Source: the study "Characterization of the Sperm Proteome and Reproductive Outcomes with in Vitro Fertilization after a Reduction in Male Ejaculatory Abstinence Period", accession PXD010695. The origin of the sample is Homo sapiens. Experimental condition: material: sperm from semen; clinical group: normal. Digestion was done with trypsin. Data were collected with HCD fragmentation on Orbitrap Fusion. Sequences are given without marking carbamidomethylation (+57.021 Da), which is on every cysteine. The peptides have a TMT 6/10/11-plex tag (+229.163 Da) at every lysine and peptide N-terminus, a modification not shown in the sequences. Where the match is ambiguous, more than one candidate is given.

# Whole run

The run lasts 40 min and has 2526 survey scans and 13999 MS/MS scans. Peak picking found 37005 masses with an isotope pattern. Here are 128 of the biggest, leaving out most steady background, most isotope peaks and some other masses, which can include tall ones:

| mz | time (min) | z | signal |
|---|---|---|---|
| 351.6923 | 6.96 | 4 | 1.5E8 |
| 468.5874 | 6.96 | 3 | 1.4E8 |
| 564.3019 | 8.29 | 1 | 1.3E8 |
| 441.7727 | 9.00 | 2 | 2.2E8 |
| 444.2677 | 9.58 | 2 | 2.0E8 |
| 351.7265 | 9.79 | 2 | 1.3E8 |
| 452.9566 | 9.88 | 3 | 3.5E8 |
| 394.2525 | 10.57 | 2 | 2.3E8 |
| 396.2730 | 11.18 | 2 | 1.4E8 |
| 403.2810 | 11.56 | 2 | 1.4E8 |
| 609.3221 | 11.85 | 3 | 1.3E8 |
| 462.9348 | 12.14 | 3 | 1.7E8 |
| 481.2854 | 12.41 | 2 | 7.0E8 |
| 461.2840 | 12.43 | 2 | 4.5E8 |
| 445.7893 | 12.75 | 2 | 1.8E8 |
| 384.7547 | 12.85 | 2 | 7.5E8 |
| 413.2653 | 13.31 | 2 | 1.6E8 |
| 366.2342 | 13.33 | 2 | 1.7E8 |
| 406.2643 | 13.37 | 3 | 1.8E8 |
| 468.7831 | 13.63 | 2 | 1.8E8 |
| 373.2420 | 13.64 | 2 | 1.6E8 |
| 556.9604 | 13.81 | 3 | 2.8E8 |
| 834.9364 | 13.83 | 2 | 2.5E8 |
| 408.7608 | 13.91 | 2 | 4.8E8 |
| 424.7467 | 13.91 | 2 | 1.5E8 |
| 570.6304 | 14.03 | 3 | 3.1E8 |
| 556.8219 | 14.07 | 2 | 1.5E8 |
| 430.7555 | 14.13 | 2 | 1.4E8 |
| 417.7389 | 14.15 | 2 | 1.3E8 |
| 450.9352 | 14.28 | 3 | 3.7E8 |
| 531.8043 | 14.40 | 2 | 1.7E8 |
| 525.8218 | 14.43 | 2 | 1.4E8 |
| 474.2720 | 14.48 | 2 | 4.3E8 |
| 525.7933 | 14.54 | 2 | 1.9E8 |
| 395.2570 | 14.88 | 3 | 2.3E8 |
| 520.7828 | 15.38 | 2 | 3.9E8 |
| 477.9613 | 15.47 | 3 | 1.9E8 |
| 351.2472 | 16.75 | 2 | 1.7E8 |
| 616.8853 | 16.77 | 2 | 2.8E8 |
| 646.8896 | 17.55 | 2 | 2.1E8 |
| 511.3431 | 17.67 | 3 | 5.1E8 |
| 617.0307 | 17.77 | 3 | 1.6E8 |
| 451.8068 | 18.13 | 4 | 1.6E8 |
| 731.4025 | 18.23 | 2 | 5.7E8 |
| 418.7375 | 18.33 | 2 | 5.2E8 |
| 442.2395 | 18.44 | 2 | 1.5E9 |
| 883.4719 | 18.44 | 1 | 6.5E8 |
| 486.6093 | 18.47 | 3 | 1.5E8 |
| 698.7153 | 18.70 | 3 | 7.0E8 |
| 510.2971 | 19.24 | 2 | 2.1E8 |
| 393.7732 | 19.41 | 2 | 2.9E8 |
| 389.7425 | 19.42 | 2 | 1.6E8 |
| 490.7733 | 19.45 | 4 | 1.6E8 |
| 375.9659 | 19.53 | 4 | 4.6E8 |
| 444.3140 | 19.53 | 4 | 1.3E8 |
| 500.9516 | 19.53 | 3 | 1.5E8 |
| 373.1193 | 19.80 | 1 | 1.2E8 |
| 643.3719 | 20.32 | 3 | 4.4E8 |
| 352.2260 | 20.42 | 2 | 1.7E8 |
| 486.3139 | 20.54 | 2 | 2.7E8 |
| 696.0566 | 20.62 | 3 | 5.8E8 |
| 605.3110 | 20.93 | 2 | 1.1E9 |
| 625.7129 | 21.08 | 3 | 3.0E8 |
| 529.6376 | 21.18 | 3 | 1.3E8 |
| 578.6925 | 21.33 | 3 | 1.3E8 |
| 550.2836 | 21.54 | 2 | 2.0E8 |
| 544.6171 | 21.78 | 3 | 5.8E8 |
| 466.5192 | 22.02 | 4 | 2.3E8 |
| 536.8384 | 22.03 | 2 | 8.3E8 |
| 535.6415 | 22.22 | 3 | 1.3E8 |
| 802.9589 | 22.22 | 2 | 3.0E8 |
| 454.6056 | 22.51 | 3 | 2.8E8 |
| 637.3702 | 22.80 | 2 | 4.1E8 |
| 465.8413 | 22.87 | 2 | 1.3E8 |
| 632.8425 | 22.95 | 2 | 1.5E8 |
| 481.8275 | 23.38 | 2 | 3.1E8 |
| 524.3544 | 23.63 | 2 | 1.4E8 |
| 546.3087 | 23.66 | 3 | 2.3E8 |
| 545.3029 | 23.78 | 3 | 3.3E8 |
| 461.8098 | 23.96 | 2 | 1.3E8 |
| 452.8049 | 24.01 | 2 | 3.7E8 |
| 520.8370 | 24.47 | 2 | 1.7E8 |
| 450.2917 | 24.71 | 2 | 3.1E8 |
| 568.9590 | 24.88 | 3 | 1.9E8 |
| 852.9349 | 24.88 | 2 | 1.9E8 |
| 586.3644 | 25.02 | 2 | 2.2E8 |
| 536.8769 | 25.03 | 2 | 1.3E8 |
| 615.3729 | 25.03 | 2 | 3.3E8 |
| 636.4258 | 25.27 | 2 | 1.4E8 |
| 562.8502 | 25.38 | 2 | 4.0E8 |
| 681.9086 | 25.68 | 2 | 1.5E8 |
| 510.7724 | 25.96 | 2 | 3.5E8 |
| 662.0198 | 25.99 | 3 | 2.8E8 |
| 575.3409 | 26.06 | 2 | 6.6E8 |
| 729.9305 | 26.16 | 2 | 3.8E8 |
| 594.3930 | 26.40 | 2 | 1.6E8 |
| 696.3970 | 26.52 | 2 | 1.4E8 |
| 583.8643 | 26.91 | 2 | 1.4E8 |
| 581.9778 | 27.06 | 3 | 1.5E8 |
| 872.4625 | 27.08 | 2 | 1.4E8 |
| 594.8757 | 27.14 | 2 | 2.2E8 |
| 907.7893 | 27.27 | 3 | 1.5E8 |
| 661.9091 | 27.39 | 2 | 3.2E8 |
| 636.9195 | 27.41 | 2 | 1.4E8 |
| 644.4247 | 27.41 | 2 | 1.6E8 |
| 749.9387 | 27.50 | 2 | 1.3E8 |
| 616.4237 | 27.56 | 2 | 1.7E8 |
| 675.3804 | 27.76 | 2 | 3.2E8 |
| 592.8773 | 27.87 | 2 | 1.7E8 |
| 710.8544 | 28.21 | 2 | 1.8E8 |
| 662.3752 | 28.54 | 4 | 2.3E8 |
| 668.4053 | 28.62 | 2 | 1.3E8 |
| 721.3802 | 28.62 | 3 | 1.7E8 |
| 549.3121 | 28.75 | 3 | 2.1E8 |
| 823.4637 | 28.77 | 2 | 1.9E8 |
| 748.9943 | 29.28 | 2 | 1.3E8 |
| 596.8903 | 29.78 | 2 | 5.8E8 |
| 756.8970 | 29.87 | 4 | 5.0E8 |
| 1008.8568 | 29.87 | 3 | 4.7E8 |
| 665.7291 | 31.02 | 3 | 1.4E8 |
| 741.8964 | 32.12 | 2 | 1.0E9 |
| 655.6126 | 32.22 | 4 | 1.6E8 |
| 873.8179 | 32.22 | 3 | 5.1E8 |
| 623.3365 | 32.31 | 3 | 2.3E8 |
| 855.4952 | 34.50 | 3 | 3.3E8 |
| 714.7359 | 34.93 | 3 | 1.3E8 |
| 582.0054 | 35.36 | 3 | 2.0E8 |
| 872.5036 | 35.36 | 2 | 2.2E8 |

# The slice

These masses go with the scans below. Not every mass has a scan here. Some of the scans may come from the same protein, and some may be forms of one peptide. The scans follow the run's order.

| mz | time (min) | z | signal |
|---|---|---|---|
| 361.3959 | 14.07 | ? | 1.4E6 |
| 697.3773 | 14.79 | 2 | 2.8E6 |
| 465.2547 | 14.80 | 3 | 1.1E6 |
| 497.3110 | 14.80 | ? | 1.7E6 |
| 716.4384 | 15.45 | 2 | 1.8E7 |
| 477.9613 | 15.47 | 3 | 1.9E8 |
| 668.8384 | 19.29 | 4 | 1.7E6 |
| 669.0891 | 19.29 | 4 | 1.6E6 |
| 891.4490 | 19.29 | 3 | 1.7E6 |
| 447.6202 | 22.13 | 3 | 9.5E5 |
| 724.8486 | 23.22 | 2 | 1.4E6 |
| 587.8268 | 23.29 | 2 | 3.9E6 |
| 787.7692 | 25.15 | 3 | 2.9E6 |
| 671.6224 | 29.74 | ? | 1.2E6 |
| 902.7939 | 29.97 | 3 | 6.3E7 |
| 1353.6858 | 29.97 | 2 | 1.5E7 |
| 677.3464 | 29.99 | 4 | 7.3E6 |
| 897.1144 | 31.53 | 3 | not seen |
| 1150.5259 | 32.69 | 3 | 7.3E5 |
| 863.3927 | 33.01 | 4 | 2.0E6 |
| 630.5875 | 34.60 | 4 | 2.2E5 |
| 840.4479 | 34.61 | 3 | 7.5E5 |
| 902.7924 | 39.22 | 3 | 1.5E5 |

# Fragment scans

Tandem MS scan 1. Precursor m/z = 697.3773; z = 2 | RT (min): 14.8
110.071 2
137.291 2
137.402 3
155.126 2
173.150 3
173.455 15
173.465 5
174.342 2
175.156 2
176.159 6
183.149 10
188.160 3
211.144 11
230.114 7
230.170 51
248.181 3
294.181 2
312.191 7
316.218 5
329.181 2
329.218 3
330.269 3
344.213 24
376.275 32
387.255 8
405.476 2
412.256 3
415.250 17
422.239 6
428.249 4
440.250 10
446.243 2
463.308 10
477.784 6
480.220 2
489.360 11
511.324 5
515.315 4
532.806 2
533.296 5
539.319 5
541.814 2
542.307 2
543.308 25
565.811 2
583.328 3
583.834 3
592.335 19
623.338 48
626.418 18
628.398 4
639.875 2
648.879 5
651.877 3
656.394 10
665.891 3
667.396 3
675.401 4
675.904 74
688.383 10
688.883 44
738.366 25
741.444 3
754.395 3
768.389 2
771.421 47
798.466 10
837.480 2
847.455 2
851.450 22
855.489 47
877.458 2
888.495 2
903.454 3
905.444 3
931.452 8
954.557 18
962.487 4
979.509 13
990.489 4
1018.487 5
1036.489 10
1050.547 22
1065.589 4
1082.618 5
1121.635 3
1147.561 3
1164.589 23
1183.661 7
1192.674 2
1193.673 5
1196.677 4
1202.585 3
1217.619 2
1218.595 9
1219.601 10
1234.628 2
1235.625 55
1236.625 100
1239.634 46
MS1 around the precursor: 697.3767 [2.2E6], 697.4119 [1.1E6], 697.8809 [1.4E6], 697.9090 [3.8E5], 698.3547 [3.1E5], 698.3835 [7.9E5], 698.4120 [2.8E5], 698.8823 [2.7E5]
Peak labels: 376.275 (y1 +K) | 463.308 (y2 +S) | 623.338 (y3 +C) | 738.366 (y4 +D) | 851.450 (y5 +L) | 979.509 (y6 +Q) | 1050.547 (y7 +A) | 344.213 (b1 +N) | 415.250 (b2 +A) | 543.308 (b3 +Q) | 656.394 (b4 +L) | 771.421 (b5 +D) | 931.452 (b6 +C) | 1018.487 (b7 +S) | 962.487 (y6-NH3) | 754.395 (b5-NH3) | 316.218 (a1) | 387.255 (a2) | 515.315 (a3) | 628.398 (a4) | 903.454 (a6) | 990.489 (a7) | 230.170 (tag ion)
Peptide matches: {"NAQLDCSK": "99%"}
Protein: Methionine adenosyltransferase 2 subunit beta (MAT2B, Q9NZL9)

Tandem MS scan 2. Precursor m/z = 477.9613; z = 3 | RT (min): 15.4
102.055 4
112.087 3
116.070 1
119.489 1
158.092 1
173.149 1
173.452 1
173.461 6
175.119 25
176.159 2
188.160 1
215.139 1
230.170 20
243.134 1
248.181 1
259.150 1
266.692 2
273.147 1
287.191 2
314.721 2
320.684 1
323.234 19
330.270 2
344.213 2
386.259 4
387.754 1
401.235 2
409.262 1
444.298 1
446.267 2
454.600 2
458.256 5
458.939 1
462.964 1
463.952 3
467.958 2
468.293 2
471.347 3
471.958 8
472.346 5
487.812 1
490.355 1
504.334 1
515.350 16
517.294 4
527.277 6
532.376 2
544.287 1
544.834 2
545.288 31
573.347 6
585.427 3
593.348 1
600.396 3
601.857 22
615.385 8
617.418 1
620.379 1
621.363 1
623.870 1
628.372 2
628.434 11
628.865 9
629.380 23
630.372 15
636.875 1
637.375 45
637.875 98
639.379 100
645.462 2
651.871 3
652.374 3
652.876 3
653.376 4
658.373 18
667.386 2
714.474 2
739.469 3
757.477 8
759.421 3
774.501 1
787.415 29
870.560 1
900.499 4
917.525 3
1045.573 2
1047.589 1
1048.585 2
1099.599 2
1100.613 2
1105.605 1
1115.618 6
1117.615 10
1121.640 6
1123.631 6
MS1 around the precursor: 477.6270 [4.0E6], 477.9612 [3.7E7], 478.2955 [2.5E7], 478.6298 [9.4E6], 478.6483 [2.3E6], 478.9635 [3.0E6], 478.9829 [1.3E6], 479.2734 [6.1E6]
Peak labels: 175.119 (y1 +R) | 532.376 (y2 +K) | 266.692 (y2²⁺) | 645.462 (y3 +L) | 323.234 (y3²⁺) | 774.501 (y4 +E) | 387.754 (y4²⁺) | 444.298 (y5²⁺ +L) | 545.288 (b2 +WE) | 658.373 (b3 +L) | 787.415 (b4 +E) | 900.499 (b5 +L) | 629.380 (b6²⁺ +K) | 158.092 (y1-NH3) | 515.350 (y2-NH3) | 628.434 (y3-NH3) | 314.721 (y3-NH3²⁺) | 757.477 (y4-NH3) | 870.560 (y5-NH3) | 527.277 (b2-H2O) | 620.379 (b6-H2O²⁺) | 517.294 (a2) | 630.372 (a3) | 759.421 (a4) | 471.958 (parent-H2O³⁺) | 102.055 (Imm-E) | 112.087 (Imm-R-NH3) | 230.170 (tag ion)
Peptide matches: {"WELELKR": "98%"}
Protein: E1A-binding protein p400 (EP400, Q96L91)

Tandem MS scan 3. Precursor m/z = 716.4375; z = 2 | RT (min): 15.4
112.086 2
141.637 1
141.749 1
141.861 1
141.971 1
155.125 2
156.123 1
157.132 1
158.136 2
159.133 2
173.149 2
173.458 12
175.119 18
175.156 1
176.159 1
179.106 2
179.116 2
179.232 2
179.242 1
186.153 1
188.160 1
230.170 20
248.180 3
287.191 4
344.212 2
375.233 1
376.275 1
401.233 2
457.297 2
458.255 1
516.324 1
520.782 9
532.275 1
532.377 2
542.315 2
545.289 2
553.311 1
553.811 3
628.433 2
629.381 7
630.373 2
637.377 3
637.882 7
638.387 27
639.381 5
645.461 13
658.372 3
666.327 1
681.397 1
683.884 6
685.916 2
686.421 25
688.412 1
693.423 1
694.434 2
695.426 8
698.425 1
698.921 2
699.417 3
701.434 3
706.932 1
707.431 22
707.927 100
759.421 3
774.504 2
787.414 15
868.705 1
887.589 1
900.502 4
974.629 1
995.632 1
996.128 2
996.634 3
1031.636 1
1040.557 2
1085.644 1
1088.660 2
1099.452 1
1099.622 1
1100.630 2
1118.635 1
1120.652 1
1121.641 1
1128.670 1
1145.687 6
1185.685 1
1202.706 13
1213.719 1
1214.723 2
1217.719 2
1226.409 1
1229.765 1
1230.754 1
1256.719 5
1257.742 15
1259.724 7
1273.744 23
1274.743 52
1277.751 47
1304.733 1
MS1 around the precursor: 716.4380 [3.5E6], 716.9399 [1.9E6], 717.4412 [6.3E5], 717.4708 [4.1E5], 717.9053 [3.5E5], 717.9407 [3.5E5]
The same neutral mass as scan 2, in a different charge state and at about the same time. Recurring here: scan 2's b3, b4, b5, b6²⁺, y1, y2, y3 and y4.
Peak labels: 175.119 (y1 +R) | 532.377 (y2 +K) | 645.461 (y3 +L) | 774.504 (y4 +E) | 887.589 (y5 +L) | 545.289 (b2 +WE) | 658.372 (b3 +L) | 787.414 (b4 +E) | 900.502 (b5 +L) | 1257.742 (b6 +K) | 629.381 (b6²⁺) | 628.433 (y3-NH3) | 630.373 (a3) | 759.421 (a4) | 1229.765 (a6) | 707.431 (parent-H2O²⁺) | 707.927 (parent-NH3²⁺) | 112.086 (Imm-R-NH3) | 230.170 (tag ion)
Peptide matches: {"WELELKR": "90%"}
Protein: E1A-binding protein p400 (EP400, Q96L91)

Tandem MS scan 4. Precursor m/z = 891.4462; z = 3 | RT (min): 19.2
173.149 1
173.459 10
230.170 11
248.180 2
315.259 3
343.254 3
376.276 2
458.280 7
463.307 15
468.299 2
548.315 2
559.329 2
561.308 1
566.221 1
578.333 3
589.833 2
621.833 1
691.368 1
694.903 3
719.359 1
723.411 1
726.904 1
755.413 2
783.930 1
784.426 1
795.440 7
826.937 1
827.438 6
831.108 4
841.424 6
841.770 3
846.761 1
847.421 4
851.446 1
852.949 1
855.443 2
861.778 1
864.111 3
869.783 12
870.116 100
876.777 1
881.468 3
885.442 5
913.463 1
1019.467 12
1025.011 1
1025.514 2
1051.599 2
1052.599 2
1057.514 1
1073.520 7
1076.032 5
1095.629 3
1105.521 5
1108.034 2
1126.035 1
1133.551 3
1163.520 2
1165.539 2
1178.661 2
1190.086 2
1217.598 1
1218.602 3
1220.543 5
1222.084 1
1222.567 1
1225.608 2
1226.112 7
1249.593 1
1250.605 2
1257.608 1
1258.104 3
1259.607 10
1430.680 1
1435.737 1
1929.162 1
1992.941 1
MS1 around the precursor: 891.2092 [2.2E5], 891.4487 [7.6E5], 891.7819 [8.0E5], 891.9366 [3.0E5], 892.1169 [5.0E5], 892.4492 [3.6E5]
Peak labels: 376.276 (y1 +K) | 463.307 (y2 +S) | 578.333 (y3 +D) | 468.299 (y4²⁺ +K) | 1095.629 (y5 +C) | 548.315 (y5²⁺) | 621.833 (y6²⁺ +M(ox)) | 726.904 (y8²⁺ +PL) | 755.413 (y9²⁺ +G) | 783.930 (y10²⁺ +G) | 827.438 (y11²⁺ +S) | 913.463 (y13²⁺ +GD) | 1057.514 (y15²⁺ +CQ) | 1108.034 (y16²⁺ +T) | 1165.539 (y17²⁺ +D) | 343.254 (b1 +I) | 458.280 (b2 +D) | 559.329 (b3 +T) | 719.359 (b4 +C) | 847.421 (b5 +Q) | 1019.467 (b7 +GD) | 1163.520 (b9 +SG) | 1220.543 (b10 +G) | 1430.680 (b12 +PL) | 1105.521 (b16²⁺) | 561.308 (y3-NH3) | 1178.661 (y6-CH4SO) | 589.833 (y6-CH4SO²⁺) | 694.903 (y8-CH4SO²⁺) | 723.411 (y9-CH4SO²⁺) | 795.440 (y11-CH4SO²⁺) | 881.468 (y13-CH4SO²⁺) | 1025.514 (y15-CH4SO²⁺) | 1076.032 (y16-CH4SO²⁺) | 1133.551 (y17-CH4SO²⁺) | 315.259 (a1) | 691.368 (a4) | 870.116 (parent-CH4SO³⁺) | 885.442 (parent-H2O³⁺) | 230.170 (tag ion) | 784.426 (y10²⁺ 13C)
Peptide matches: {"IDTCQGDSGGPLM(ox)CKDSK": "99%"}
Protein: Acrosin (ACR, P10323)

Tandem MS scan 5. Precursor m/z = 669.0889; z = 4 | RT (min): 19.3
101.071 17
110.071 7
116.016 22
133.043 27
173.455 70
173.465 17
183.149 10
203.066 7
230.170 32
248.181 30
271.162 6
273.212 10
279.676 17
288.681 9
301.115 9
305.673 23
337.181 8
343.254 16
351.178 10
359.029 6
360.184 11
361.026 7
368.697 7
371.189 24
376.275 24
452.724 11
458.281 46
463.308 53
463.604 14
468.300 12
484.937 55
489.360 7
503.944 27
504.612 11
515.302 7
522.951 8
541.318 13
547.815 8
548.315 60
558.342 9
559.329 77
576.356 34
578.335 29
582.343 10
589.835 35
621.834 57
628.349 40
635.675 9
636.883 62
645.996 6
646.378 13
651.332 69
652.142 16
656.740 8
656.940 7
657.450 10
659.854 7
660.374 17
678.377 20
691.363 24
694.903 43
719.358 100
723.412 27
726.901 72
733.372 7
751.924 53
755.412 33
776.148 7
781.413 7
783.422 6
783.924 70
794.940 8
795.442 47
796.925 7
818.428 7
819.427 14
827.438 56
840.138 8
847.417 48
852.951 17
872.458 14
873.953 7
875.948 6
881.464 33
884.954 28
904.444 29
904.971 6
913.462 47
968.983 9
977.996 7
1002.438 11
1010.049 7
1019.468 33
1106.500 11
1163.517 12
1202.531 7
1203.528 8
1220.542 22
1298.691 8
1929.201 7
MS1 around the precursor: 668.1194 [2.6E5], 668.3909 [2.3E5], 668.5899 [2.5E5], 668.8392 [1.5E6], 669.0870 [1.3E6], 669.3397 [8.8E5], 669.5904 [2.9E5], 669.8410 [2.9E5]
Peak labels: 376.275 (y1 +K) | 463.308 (y2 +S) | 578.335 (y3 +D) | 468.300 (y4²⁺ +K) | 548.315 (y5²⁺ +C) | 621.834 (y6²⁺ +M(ox)) | 678.377 (y7²⁺ +L) | 726.901 (y8²⁺ +P) | 484.937 (y8³⁺) | 755.412 (y9²⁺ +G) | 503.944 (y9³⁺) | 783.924 (y10²⁺ +G) | 522.951 (y10³⁺) | 827.438 (y11²⁺ +S) | 884.954 (y12²⁺ +D) | 913.462 (y13²⁺ +G) | 343.254 (b1 +I) | 458.281 (b2 +D) | 559.329 (b3 +T) | 719.358 (b4 +C) | 847.417 (b5 +Q) | 904.444 (b6 +G) | 1019.468 (b7 +D) | 1106.500 (b8 +S) | 1163.517 (b9 +G) | 1220.542 (b10 +G) | 589.835 (y6-CH4SO²⁺) | 646.378 (y7-CH4SO²⁺) | 694.903 (y8-CH4SO²⁺) | 723.412 (y9-CH4SO²⁺) | 751.924 (y10-CH4SO²⁺) | 795.442 (y11-CH4SO²⁺) | 818.428 (y11-H2O²⁺) | 852.951 (y12-CH4SO²⁺) | 875.948 (y12-H2O²⁺) | 881.464 (y13-CH4SO²⁺) | 968.983 (y14-NH3²⁺) | 541.318 (b3-H2O) | 1002.438 (b7-NH3) | 1202.531 (b10-H2O) | 691.363 (a4) | 819.427 (a5) | 203.066 (internal DS) | 301.115 (internal QGD) | 101.071 (Imm-Q) | 133.043 (Imm-C(cam)) | 230.170 (tag ion) | 1203.528 (b10-H2O 13C)
Peptide matches: {"IDTCQGDSGGPLM(ox)CKDSK isolated at M+1": "99%"}
Protein: Acrosin (ACR, P10323)

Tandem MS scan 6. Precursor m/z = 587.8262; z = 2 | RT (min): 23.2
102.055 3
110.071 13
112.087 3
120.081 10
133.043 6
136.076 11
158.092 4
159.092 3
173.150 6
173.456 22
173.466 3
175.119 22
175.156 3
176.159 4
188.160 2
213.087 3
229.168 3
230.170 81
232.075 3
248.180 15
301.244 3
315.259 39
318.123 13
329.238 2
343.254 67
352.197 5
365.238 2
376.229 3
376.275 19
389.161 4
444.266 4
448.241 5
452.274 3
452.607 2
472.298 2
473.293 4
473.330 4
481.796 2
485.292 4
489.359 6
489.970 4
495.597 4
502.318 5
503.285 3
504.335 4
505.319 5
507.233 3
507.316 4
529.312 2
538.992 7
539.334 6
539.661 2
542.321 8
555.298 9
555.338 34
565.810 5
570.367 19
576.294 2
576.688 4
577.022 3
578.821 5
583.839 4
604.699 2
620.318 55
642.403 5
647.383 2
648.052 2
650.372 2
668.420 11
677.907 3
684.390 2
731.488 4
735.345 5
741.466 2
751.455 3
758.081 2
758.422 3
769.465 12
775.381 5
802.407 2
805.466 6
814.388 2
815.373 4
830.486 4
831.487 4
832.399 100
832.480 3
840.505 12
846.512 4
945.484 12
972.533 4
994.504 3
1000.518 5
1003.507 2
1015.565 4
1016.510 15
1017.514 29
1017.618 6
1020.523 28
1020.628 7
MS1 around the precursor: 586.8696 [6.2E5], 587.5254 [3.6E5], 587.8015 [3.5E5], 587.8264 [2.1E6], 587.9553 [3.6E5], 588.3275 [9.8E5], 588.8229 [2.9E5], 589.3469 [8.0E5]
Peak labels: 175.119 (y1 +R) | 507.233 (y4 +TAC) | 620.318 (y5 +L) | 735.345 (y6 +D) | 832.399 (y7 +P) | 343.254 (b1 +L) | 555.338 (b3 +PD) | 668.420 (b4 +L) | 769.465 (b5 +T) | 840.505 (b6 +A) | 158.092 (y1-NH3) | 318.123 (y2-NH3) | 389.161 (y3-NH3) | 814.388 (y7-H2O) | 815.373 (y7-NH3) | 751.455 (b5-H2O) | 315.259 (a1) | 741.466 (a5) | 578.821 (parent-H2O²⁺) | 213.087 (internal PD) | 232.075 (internal AC) | 112.087 (Imm-R-NH3) | 133.043 (Imm-C(cam)) | 230.170 (tag ion)
Peptide matches: {"LPDLTACR": "99%"}
Protein: Syntaxin-2 (STX2, P32856)

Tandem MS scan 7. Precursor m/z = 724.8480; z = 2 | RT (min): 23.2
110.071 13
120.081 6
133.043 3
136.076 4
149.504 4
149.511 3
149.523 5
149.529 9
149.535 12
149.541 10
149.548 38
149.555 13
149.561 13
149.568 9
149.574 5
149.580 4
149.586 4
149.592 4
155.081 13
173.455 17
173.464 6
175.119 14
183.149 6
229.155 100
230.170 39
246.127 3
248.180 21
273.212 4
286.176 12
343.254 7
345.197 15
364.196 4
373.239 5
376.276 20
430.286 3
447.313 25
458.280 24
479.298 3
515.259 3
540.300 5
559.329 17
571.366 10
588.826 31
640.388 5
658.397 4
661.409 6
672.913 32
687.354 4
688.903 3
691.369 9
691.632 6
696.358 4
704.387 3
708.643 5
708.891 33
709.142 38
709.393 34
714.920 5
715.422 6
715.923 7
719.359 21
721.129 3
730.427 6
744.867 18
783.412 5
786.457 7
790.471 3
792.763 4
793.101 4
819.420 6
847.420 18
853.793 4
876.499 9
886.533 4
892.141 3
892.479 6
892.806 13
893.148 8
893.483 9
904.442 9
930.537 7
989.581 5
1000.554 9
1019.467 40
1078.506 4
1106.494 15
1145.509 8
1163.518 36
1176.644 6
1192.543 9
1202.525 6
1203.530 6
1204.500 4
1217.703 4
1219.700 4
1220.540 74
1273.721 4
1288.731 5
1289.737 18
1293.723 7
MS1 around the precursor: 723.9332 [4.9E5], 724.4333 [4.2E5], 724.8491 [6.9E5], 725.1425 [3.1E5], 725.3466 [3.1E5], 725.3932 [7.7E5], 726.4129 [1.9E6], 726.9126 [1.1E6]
Compared with scan 4, the neutral mass is about 1223.64 Da lighter. Recurring here: scan 4's b1, b2, b3, b4, b5, b7, b9 and b10.
Peak labels: 229.155 (y2 +PL) | 286.176 (y3 +G) | 343.254 (b1 +I) | 458.280 (b2 +D) | 559.329 (b3 +T) | 719.359 (b4 +C) | 847.420 (b5 +Q) | 904.442 (b6 +G) | 1019.467 (b7 +D) | 1106.494 (b8 +S) | 1163.518 (b9 +G) | 1220.540 (b10 +G) | 1145.509 (b9-H2O) | 1202.525 (b10-H2O) | 430.286 (a2) | 691.369 (a4) | 819.420 (a5) | 1078.506 (a8) | 1192.543 (a10) | 133.043 (Imm-C(cam)) | 230.170 (tag ion) | 1203.530 (b10-H2O 13C)
Peptide matches: {"IDTCQGDSGGPL": "99%"}
Protein: Acrosin (ACR, P10323)

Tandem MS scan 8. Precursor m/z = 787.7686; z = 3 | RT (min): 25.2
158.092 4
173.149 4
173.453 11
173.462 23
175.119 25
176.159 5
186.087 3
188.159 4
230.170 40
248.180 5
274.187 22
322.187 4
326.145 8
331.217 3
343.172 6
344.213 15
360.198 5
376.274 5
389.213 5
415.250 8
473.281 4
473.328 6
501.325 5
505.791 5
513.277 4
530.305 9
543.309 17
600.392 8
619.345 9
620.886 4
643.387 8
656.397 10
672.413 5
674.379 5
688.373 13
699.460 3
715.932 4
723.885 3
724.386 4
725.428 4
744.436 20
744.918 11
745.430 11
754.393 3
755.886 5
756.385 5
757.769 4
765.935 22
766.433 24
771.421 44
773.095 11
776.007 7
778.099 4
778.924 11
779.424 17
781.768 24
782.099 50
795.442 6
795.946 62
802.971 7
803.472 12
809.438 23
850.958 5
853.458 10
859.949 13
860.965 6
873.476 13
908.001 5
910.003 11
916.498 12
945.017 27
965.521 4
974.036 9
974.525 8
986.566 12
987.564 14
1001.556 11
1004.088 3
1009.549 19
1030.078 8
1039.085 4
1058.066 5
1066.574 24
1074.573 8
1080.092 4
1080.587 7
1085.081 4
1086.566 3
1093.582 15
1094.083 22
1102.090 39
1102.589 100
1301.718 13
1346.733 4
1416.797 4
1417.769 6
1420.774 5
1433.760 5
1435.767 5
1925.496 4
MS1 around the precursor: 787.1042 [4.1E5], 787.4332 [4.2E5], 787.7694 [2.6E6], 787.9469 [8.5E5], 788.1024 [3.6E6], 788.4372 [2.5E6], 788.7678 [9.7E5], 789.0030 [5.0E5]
Compared with scan 1, the neutral mass is about 967.54 Da heavier. Shared peaks include scan 1's b1, b2, b3, b4 and b5.
Peak labels: 175.119 (y1 +R) | 360.198 (y3 +GQ) | 473.281 (y4 +I) | 530.305 (y5 +G) | 643.387 (y6 +L) | 744.436 (y7 +T) | 873.476 (y8 +E) | 986.566 (y9 +L) | 672.413 (y10²⁺ +K) | 715.932 (y11²⁺ +S) | 795.946 (y12²⁺ +C) | 853.458 (y13²⁺ +D) | 910.003 (y14²⁺ +L) | 974.036 (y15²⁺ +Q) | 1009.549 (y16²⁺ +A) | 344.213 (b1 +N) | 415.250 (b2 +A) | 543.309 (b3 +Q) | 656.397 (b4 +L) | 771.421 (b5 +D) | 688.373 (b8²⁺ +CSK) | 744.918 (b9²⁺ +L) | 809.438 (b10²⁺ +E) | 916.498 (b12²⁺ +TL) | 945.017 (b13²⁺ +G) | 1001.556 (b14²⁺ +I) | 1030.078 (b15²⁺ +G) | 1094.083 (b16²⁺ +Q) | 158.092 (y1-NH3) | 343.172 (y3-NH3) | 513.277 (y5-NH3) | 965.521 (y15-NH3²⁺) | 754.393 (b5-NH3) | 850.958 (b11-H2O²⁺) | 908.001 (b12-NH3²⁺) | 1085.081 (b16-H2O²⁺) | 781.768 (parent-H2O³⁺) | 782.099 (parent-NH3³⁺) | 186.087 (internal GQ) | 230.170 (tag ion) | 987.564 (y9 13C)
Peptide matches: {"NAQLDCSKLETLGIGQR": "99%"}
Protein: Methionine adenosyltransferase 2 subunit beta (MAT2B, Q9NZL9)
Probable co-eluting peptide: TAVVVGTITDDVR, charge 2, m/z 787.95; its peaks: 274.187 (y2) | 389.213 (y3) | 501.325 (b3) | 600.392 (b4) | 699.460 (b5) | 1074.573 (y10) | 1301.718 (b11)

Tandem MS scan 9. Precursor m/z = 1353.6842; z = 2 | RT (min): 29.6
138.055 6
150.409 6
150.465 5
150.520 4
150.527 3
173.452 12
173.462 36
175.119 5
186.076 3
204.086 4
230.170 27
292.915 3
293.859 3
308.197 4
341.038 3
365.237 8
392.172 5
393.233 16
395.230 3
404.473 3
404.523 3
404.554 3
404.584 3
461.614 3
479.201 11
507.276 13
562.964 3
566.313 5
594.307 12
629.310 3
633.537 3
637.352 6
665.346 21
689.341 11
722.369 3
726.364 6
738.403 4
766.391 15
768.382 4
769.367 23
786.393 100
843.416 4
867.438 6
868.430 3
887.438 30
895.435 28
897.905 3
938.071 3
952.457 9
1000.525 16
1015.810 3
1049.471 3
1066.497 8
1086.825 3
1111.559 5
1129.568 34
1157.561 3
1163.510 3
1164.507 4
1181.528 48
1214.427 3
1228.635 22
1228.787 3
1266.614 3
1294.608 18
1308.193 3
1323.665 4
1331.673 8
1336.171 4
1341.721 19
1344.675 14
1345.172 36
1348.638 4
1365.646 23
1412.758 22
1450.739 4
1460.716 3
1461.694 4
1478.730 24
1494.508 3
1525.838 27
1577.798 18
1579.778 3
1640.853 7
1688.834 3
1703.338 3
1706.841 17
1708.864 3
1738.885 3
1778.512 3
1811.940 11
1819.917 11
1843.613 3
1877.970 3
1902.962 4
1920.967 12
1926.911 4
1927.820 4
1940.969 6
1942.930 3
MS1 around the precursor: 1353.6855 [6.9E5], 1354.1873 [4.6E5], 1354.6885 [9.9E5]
Peak labels: 175.119 (y1 +R) | 392.172 (y3 +CG) | 479.201 (y4 +S) | 689.341 (y6 +PI) | 786.393 (y7 +P) | 887.438 (y8 +T) | 1000.525 (y9 +I) | 1129.568 (y10 +E) | 1228.635 (y11 +V) | 1341.721 (y12 +L) | 1412.758 (y13 +A) | 1525.838 (y14 +I) | 1640.853 (y15 +D) | 1811.940 (y17 +GN) | 1940.969 (y18 +E) | 1157.561 (y22²⁺) | 393.233 (b1 +Y) | 507.276 (b2 +N) | 594.307 (b3 +S) | 665.346 (b4 +A) | 766.391 (b5 +T) | 895.435 (b6 +E) | 952.457 (b7 +G) | 1066.497 (b8 +N) | 1181.528 (b9 +D) | 1294.608 (b10 +I) | 1365.646 (b11 +A) | 1478.730 (b12 +L) | 1577.798 (b13 +V) | 1706.841 (b14 +E) | 1819.917 (b15 +I) | 1920.967 (b16 +T) | 768.382 (y7-H2O) | 769.367 (y7-NH3) | 1111.559 (y10-H2O) | 1049.471 (b8-NH3) | 1163.510 (b9-H2O) | 1164.507 (b9-NH3) | 1460.716 (b12-H2O) | 1461.694 (b12-NH3) | 1688.834 (b14-H2O) | 1902.962 (b16-H2O) | 365.237 (a1) | 566.313 (a3) | 637.352 (a4) | 867.438 (a6) | 1266.614 (a10) | 1450.739 (a12) | 1344.675 (parent-H2O²⁺) | 1345.172 (parent-NH3²⁺) | 308.197 (internal PPI) | 395.230 (internal PPIS) | 230.170 (tag ion)
Peptide matches: {"YNSATEGNDIALVEITPPISCGR": "99%"}
Protein: Acrosin (ACR, P10323)

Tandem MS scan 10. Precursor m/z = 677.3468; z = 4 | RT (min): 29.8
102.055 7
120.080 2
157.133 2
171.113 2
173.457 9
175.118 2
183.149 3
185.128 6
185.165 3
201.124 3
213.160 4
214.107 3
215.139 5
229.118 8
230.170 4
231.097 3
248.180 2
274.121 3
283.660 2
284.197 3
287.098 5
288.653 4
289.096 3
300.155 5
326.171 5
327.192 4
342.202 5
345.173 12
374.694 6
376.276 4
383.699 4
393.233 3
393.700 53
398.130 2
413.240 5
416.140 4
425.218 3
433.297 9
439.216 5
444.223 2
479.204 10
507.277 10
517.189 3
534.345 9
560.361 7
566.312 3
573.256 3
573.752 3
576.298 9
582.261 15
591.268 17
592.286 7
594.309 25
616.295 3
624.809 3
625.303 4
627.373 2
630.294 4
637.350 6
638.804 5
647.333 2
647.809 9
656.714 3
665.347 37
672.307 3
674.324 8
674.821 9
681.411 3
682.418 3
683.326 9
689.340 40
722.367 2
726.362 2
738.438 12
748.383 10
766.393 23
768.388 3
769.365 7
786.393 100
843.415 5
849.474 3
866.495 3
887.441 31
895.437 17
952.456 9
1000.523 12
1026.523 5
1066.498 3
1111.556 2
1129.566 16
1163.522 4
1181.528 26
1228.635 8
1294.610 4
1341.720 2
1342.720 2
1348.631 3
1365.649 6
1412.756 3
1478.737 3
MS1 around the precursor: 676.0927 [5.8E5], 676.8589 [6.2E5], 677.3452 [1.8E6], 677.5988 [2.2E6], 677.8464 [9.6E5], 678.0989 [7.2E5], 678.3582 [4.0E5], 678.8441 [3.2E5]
The same neutral mass as scan 9, at another charge and at about the same time. The peaks in common include scan 9's y6, y7, y8, y9, y10, y11, y12 and y13.
Peak labels: 175.118 (y1 +R) | 479.204 (y4 +SCG) | 592.286 (y5 +I) | 689.340 (y6 +P) | 345.173 (y6²⁺) | 786.393 (y7 +P) | 393.700 (y7²⁺) | 887.441 (y8 +T) | 444.223 (y8²⁺) | 1000.523 (y9 +I) | 1129.566 (y10 +E) | 1228.635 (y11 +V) | 1341.720 (y12 +L) | 1412.756 (y13 +A) | 393.233 (b1 +Y) | 507.277 (b2 +N) | 594.309 (b3 +S) | 665.347 (b4 +A) | 766.393 (b5 +T) | 895.437 (b6 +E) | 952.456 (b7 +G) | 1066.498 (b8 +N) | 1181.528 (b9 +D) | 1294.610 (b10 +I) | 1365.649 (b11 +A) | 1478.737 (b12 +L) | 231.097 (y4-H2O²⁺) | 672.307 (y6-NH3) | 768.388 (y7-H2O) | 769.365 (y7-NH3) | 1111.556 (y10-H2O) | 576.298 (b3-H2O) | 647.333 (b4-H2O) | 748.383 (b5-H2O) | 1163.522 (b9-H2O) | 1348.631 (b11-NH3) | 566.312 (a3) | 637.350 (a4) | 157.133 (internal IA-CO) | 185.128 (internal IA) | 185.165 (internal LV-CO) | 201.124 (internal IS) | 213.160 (internal LV) | 215.139 (internal IT) | 229.118 (internal DI) | 284.197 (internal ALV) | 287.098 (internal GND) | 300.155 (internal DIA) | 342.202 (internal LVE) | 413.240 (internal DIAL) | 416.140 (internal EGND) | 102.055 (Imm-E) | 230.170 (tag ion) | 1342.720 (y12 13C)
Peptide matches: {"YNSATEGNDIALVEITPPISCGR": "99%"}
Protein: Acrosin (ACR, P10323)

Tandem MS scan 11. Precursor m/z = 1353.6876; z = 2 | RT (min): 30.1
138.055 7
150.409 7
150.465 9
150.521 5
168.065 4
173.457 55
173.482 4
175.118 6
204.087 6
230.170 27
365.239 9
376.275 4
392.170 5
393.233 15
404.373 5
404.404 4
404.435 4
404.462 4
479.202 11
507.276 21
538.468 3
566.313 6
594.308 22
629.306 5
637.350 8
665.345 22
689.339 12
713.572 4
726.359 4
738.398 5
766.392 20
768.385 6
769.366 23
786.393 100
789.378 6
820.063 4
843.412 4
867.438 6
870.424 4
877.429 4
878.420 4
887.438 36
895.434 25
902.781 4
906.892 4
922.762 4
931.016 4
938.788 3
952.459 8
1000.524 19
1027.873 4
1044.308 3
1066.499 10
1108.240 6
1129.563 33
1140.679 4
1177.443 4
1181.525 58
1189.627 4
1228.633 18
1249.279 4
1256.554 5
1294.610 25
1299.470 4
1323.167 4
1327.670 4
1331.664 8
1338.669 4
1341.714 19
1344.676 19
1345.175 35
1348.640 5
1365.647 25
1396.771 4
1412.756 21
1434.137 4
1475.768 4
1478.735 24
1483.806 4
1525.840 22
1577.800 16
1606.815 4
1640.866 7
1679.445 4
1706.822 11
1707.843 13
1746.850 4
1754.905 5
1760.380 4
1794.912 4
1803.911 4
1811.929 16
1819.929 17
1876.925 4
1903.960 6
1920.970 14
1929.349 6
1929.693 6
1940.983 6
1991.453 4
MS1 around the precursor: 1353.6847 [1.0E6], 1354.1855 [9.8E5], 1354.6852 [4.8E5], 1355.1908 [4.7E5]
The same neutral mass as scan 10, at another charge and at about the same time. Recurring here: that scan's y6, y7, y8, y9, y10, y11, y12 and y13.
Peak labels: 175.118 (y1 +R) | 392.170 (y3 +CG) | 479.202 (y4 +S) | 689.339 (y6 +PI) | 786.393 (y7 +P) | 887.438 (y8 +T) | 1000.524 (y9 +I) | 1129.563 (y10 +E) | 1228.633 (y11 +V) | 1341.714 (y12 +L) | 1412.756 (y13 +A) | 1525.840 (y14 +I) | 1640.866 (y15 +D) | 1754.905 (y16 +N) | 1811.929 (y17 +G) | 1940.983 (y18 +E) | 393.233 (b1 +Y) | 507.276 (b2 +N) | 594.308 (b3 +S) | 665.345 (b4 +A) | 766.392 (b5 +T) | 895.434 (b6 +E) | 952.459 (b7 +G) | 1066.499 (b8 +N) | 1181.525 (b9 +D) | 1294.610 (b10 +I) | 1365.647 (b11 +A) | 1478.735 (b12 +L) | 1577.800 (b13 +V) | 1819.929 (b15 +EI) | 1920.970 (b16 +T) | 768.385 (y7-H2O) | 769.366 (y7-NH3) | 1794.912 (y17-NH3) | 877.429 (b6-H2O) | 1903.960 (b16-NH3) | 365.239 (a1) | 566.313 (a3) | 637.350 (a4) | 738.398 (a5) | 867.438 (a6) | 1344.676 (parent-H2O²⁺) | 1345.175 (parent-NH3²⁺) | 230.170 (tag ion)
Peptide matches: {"YNSATEGNDIALVEITPPISCGR": "99%"}
Protein: Acrosin (ACR, P10323)

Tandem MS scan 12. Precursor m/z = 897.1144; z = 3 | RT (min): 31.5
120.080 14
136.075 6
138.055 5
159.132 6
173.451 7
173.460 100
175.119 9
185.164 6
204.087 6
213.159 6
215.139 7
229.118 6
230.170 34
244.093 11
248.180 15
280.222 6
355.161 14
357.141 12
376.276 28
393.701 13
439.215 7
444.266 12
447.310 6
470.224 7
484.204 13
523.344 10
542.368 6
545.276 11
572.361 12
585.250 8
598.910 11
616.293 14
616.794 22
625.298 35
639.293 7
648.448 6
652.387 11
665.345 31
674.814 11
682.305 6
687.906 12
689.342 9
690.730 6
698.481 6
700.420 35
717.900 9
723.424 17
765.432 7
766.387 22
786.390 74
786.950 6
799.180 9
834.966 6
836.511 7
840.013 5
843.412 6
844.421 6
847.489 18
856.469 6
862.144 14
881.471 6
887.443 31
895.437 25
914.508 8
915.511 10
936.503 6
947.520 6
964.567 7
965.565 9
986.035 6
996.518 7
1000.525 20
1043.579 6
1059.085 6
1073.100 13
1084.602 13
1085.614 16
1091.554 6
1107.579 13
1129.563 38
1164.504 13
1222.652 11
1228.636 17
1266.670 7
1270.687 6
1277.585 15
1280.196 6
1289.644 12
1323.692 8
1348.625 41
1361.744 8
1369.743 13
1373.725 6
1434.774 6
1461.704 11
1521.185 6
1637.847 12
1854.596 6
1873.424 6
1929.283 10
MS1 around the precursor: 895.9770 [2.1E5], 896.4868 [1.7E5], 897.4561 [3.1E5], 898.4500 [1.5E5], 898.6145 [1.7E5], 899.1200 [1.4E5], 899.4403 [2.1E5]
Compared with scan 9, this peptide measures about 17.03 Da lighter. The peaks in common include scan 9's b6, y1, y6, y7, y8, y9, y10 and y11. Shifted by that mass: that scan's b9 to 1164.504, b10 to 1277.585, b11 to 1348.625, b12 to 1461.704.
Peak labels: 175.119 (y1 +R) | 689.342 (y6) | 786.390 (y7 +P) | 393.701 (y7²⁺) | 887.443 (y8 +T) | 1000.525 (y9 +I) | 1129.563 (y10 +E) | 1228.636 (y11 +V) | 665.345 (b4) | 766.387 (b5 +T) | 895.437 (b6 +E) | 1164.504 (b9 +GN(-nh3)D) | 1277.585 (b10 +I) | 1348.625 (b11 +A) | 1461.704 (b12 +L) | 136.075 (Imm-Y) | 230.170 (tag ion)
Peptide matches: {"YNSATEGN(-nh3)DIALVEITPPISCGR": "70%"}
Protein: Acrosin (ACR, P10323), if the peptide is right

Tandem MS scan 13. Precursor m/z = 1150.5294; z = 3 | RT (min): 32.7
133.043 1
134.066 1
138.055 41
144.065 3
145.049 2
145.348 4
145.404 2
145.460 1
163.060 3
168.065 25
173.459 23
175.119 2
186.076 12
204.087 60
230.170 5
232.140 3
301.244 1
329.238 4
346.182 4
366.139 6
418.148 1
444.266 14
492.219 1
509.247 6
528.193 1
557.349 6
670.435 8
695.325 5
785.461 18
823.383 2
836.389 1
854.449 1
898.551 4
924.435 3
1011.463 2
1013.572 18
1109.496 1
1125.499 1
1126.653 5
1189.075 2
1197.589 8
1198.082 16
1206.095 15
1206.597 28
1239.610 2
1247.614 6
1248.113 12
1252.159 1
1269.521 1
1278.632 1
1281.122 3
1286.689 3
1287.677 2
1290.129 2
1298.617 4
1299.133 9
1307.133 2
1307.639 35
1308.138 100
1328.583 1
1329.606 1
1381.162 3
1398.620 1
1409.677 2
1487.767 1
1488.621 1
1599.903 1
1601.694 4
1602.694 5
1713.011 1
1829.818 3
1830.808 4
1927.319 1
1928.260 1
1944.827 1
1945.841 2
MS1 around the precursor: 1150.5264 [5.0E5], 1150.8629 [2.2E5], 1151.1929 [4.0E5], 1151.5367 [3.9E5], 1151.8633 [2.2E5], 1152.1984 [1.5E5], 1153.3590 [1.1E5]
Peak labels: 175.119 (y1 +R) | 232.140 (y2 +G) | 346.182 (y3 +N) | 509.247 (y4 +Y) | 695.325 (y5 +W) | 823.383 (y6 +Q) | 924.435 (y7 +T) | 1011.463 (y8 +S) | 1125.499 (y9 +N) | 1398.620 (y11 +LC) | 329.238 (b1 +V) | 444.266 (b2 +D) | 557.349 (b3 +L) | 670.435 (b4 +I) | 785.461 (b5 +D) | 898.551 (b6 +L) | 1013.572 (b7 +D) | 1126.653 (b8 +L) | 1286.689 (b9 +C) | 1487.767 (b11 +NS) | 492.219 (y4-NH3) | 301.244 (a1) | 138.055 (HexNAc fragment) | 144.065 (HexNAc fragment) | 168.065 (HexNAc-2H2O) | 186.076 (HexNAc-H2O) | 204.087 (HexNAc) | 366.139 (HexHexNAc) | 528.193 (Hex2HexNAc) | 1206.095 (Y0²⁺) | 1307.639 (Y1²⁺) | 133.043 (Imm-C(cam)) | 230.170 (tag ion) | 1206.597 (Y0²⁺ 13C) | 1308.138 (Y1²⁺ 13C)
Peptide matches: {"VDLIDLDLCNSTQWYNGR, glycosylated (about 1038 Da of glycan, composition uncertain)": "90%"}
Protein: Acrosin (ACR, P10323)

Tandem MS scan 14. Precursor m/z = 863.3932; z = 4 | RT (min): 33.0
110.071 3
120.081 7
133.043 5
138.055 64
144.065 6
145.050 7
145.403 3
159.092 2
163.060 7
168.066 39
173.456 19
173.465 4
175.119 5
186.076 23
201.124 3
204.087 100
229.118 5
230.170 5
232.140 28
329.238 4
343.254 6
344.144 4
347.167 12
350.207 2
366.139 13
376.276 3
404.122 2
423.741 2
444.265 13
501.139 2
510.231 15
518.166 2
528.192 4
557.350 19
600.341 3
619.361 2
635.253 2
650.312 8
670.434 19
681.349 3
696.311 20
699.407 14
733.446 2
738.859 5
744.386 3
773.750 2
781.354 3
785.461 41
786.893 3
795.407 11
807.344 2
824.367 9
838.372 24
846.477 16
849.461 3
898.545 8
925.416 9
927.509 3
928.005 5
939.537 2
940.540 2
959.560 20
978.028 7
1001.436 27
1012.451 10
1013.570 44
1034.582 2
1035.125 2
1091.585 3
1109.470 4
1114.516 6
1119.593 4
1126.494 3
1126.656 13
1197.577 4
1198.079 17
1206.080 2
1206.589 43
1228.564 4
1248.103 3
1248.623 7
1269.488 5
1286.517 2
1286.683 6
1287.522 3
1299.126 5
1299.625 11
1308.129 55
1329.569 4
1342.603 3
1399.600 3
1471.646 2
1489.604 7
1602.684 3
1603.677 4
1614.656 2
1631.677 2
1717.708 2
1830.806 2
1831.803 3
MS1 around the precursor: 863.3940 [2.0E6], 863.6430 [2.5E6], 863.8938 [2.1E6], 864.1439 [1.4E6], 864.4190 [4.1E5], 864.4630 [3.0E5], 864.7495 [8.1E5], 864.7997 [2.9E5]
Peak labels: -
Peptide matches: none found

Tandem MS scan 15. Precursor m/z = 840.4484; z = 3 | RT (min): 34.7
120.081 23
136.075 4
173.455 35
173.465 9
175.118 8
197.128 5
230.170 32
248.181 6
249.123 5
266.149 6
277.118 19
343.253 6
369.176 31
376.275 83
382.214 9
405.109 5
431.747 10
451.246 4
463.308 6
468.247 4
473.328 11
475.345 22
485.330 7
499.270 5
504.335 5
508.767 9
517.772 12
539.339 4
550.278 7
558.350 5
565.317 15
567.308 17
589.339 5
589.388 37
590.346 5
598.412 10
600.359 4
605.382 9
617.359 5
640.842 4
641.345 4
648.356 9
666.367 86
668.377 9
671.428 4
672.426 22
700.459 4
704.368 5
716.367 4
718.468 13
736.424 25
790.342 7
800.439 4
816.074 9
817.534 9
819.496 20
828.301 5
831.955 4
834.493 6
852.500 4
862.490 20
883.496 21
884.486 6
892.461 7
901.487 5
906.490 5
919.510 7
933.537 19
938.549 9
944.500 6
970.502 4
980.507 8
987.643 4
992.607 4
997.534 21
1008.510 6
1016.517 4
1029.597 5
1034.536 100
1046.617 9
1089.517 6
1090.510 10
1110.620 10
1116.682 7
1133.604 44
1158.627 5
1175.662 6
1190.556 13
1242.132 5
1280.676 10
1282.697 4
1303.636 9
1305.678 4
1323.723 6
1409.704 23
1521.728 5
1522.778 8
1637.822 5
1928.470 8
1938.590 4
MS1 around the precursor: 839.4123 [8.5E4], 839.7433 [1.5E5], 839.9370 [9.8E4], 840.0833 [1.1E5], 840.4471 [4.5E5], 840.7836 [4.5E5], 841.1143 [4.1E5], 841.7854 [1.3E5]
Peak labels: 376.275 (y1 +K) | 475.345 (y2 +V) | 589.388 (y3 +N) | 736.424 (y4 +M(ox)) | 883.496 (y5 +F) | 997.534 (y6 +N) | 499.270 (y6²⁺) | 1110.620 (y7 +L) | 565.317 (b3 +TSF) | 666.367 (b4 +T) | 862.490 (b6 +PV) | 919.510 (b7 +G) | 1034.536 (b8 +D) | 1133.604 (b9 +V) | 1280.676 (b10 +F) | 1409.704 (b11 +E) | 672.426 (y4-CH4SO) | 819.496 (y5-CH4SO) | 933.537 (y6-CH4SO) | 980.507 (y6-NH3) | 1046.617 (y7-CH4SO) | 1175.662 (y8-CH4SO) | 648.356 (b4-H2O) | 1016.517 (b8-H2O) | 834.493 (a6) | 197.128 (internal PV) | 249.123 (internal FT) | 277.118 (internal FE) | 369.176 (internal PVGD) | 468.247 (internal PVGDV) | 120.081 (Imm-F) | 230.170 (tag ion)
Peptide matches: {"TSFTPVGDVFELNFM(ox)NVK": "99%"}
Protein: Dolichyl-diphosphooligosaccharide--protein glycosyltransferase subunit 2 (RPN2, P04844)
Probable co-eluting peptide: LGGTIDDCELVEGLVLTQK, charge 3, m/z 840.13; its peaks: 504.335 (y2) | 605.382 (y3) | 671.428 (b5) | 718.468 (y4) | 817.534 (y5) | 901.487 (b7) | 987.643 (y7) | 1116.682 (y8) | 1190.556 (b9) | 1303.636 (b10)

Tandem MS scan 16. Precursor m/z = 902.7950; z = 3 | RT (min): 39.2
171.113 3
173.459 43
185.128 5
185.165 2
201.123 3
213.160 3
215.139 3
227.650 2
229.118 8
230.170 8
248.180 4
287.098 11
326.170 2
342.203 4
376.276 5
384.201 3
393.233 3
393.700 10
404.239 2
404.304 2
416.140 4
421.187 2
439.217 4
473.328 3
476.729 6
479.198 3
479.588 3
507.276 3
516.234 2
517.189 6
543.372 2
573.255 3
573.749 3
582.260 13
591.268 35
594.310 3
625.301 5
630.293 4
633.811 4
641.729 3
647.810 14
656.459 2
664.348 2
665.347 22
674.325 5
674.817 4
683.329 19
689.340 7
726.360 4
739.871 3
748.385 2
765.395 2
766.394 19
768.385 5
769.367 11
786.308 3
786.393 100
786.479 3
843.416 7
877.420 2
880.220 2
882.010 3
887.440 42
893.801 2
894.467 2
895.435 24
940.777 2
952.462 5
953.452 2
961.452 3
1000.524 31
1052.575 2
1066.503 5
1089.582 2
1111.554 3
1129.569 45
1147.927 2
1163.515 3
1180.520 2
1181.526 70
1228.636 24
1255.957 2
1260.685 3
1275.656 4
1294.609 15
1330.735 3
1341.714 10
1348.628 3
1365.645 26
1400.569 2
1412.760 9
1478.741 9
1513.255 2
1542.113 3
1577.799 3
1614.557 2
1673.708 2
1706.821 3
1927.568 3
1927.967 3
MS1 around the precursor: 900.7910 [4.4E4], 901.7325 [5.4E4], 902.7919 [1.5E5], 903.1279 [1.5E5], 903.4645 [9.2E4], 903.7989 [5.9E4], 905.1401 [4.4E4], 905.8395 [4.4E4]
Same neutral mass as scan 11, in a different charge state, but 9 min later. The peaks in common include that scan's y6, y7, y8, y9, y10, y11, y12 and y13.
Peak labels: 479.198 (y4) | 689.340 (y6 +PI) | 786.393 (y7 +P) | 393.700 (y7²⁺) | 887.440 (y8 +T) | 1000.524 (y9 +I) | 1129.569 (y10 +E) | 1228.636 (y11 +V) | 1341.714 (y12 +L) | 1412.760 (y13 +A) | 393.233 (b1 +Y) | 507.276 (b2 +N) | 594.310 (b3 +S) | 665.347 (b4 +A) | 766.394 (b5 +T) | 895.435 (b6 +E) | 952.462 (b7 +G) | 1066.503 (b8 +N) | 1181.526 (b9 +D) | 1294.609 (b10 +I) | 1365.645 (b11 +A) | 1478.741 (b12 +L) | 1577.799 (b13 +V) | 768.385 (y7-H2O) | 769.367 (y7-NH3) | 1111.554 (y10-H2O) | 748.385 (b5-H2O) | 877.420 (b6-H2O) | 1163.515 (b9-H2O) | 1348.628 (b11-NH3) | 185.128 (internal IA) | 185.165 (internal LV-CO) | 201.123 (internal IS) | 213.160 (internal LV) | 215.139 (internal IT) | 229.118 (internal DI) | 287.098 (internal GND) | 342.203 (internal LVE) | 416.140 (internal EGND) | 230.170 (tag ion)
Peptide matches: {"YNSATEGNDIALVEITPPISCGR": "99%"}
Protein: Acrosin (ACR, P10323)

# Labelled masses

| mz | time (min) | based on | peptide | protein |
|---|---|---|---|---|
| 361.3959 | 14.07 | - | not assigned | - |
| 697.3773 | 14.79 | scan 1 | NAQLDCSK | MAT2B |
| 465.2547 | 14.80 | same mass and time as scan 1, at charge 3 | NAQLDCSK | MAT2B |
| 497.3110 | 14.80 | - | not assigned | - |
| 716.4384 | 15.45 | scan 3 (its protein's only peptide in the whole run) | WELELKR | EP400 (rests on one peptide) |
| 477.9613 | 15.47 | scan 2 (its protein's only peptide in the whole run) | WELELKR | EP400 (rests on one peptide) |
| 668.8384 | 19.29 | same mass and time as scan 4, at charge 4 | IDTCQGDSGGPLM(ox)CKDSK | ACR |
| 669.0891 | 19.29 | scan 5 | IDTCQGDSGGPLM(ox)CKDSK isolated at M+1 | ACR |
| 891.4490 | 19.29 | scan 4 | IDTCQGDSGGPLM(ox)CKDSK | ACR |
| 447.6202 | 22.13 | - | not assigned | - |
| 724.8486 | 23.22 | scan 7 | IDTCQGDSGGPL | ACR |
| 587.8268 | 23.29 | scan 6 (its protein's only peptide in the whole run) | LPDLTACR | STX2 (rests on one peptide) |
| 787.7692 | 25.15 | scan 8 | NAQLDCSKLETLGIGQR | MAT2B |
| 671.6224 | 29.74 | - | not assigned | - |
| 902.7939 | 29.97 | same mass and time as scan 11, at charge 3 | YNSATEGNDIALVEITPPISCGR | ACR |
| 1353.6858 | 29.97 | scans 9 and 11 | YNSATEGNDIALVEITPPISCGR | ACR |
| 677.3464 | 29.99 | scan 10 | YNSATEGNDIALVEITPPISCGR | ACR |
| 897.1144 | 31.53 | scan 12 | YNSATEGN(-nh3)DIALVEITPPISCGR (uncertain) | ACR, if the peptide is right |
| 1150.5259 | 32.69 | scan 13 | VDLIDLDLCNSTQWYNGR with an N-glycan of about 1038 Da, composition not settled | ACR |
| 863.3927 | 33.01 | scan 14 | not assigned | - |
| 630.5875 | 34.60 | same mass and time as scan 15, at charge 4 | TSFTPVGDVFELNFM(ox)NVK | RPN2 |
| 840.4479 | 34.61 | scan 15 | TSFTPVGDVFELNFM(ox)NVK | RPN2 |
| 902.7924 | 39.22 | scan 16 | YNSATEGNDIALVEITPPISCGR | ACR |

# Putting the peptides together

- Scans 1 and 8: 2 peptides of Methionine adenosyltransferase 2 subunit beta (MAT2B, Q9NZL9). These scans cover residues 292-308 of its 334 residues.
- Scans 4, 5, 7, 9, 10, 11, 13 and 16: 4 peptides of Acrosin (ACR, P10323). These scans cover residues 134-156, 201-218 and 233-250 of its 421 residues. Scan 12 may belong here too.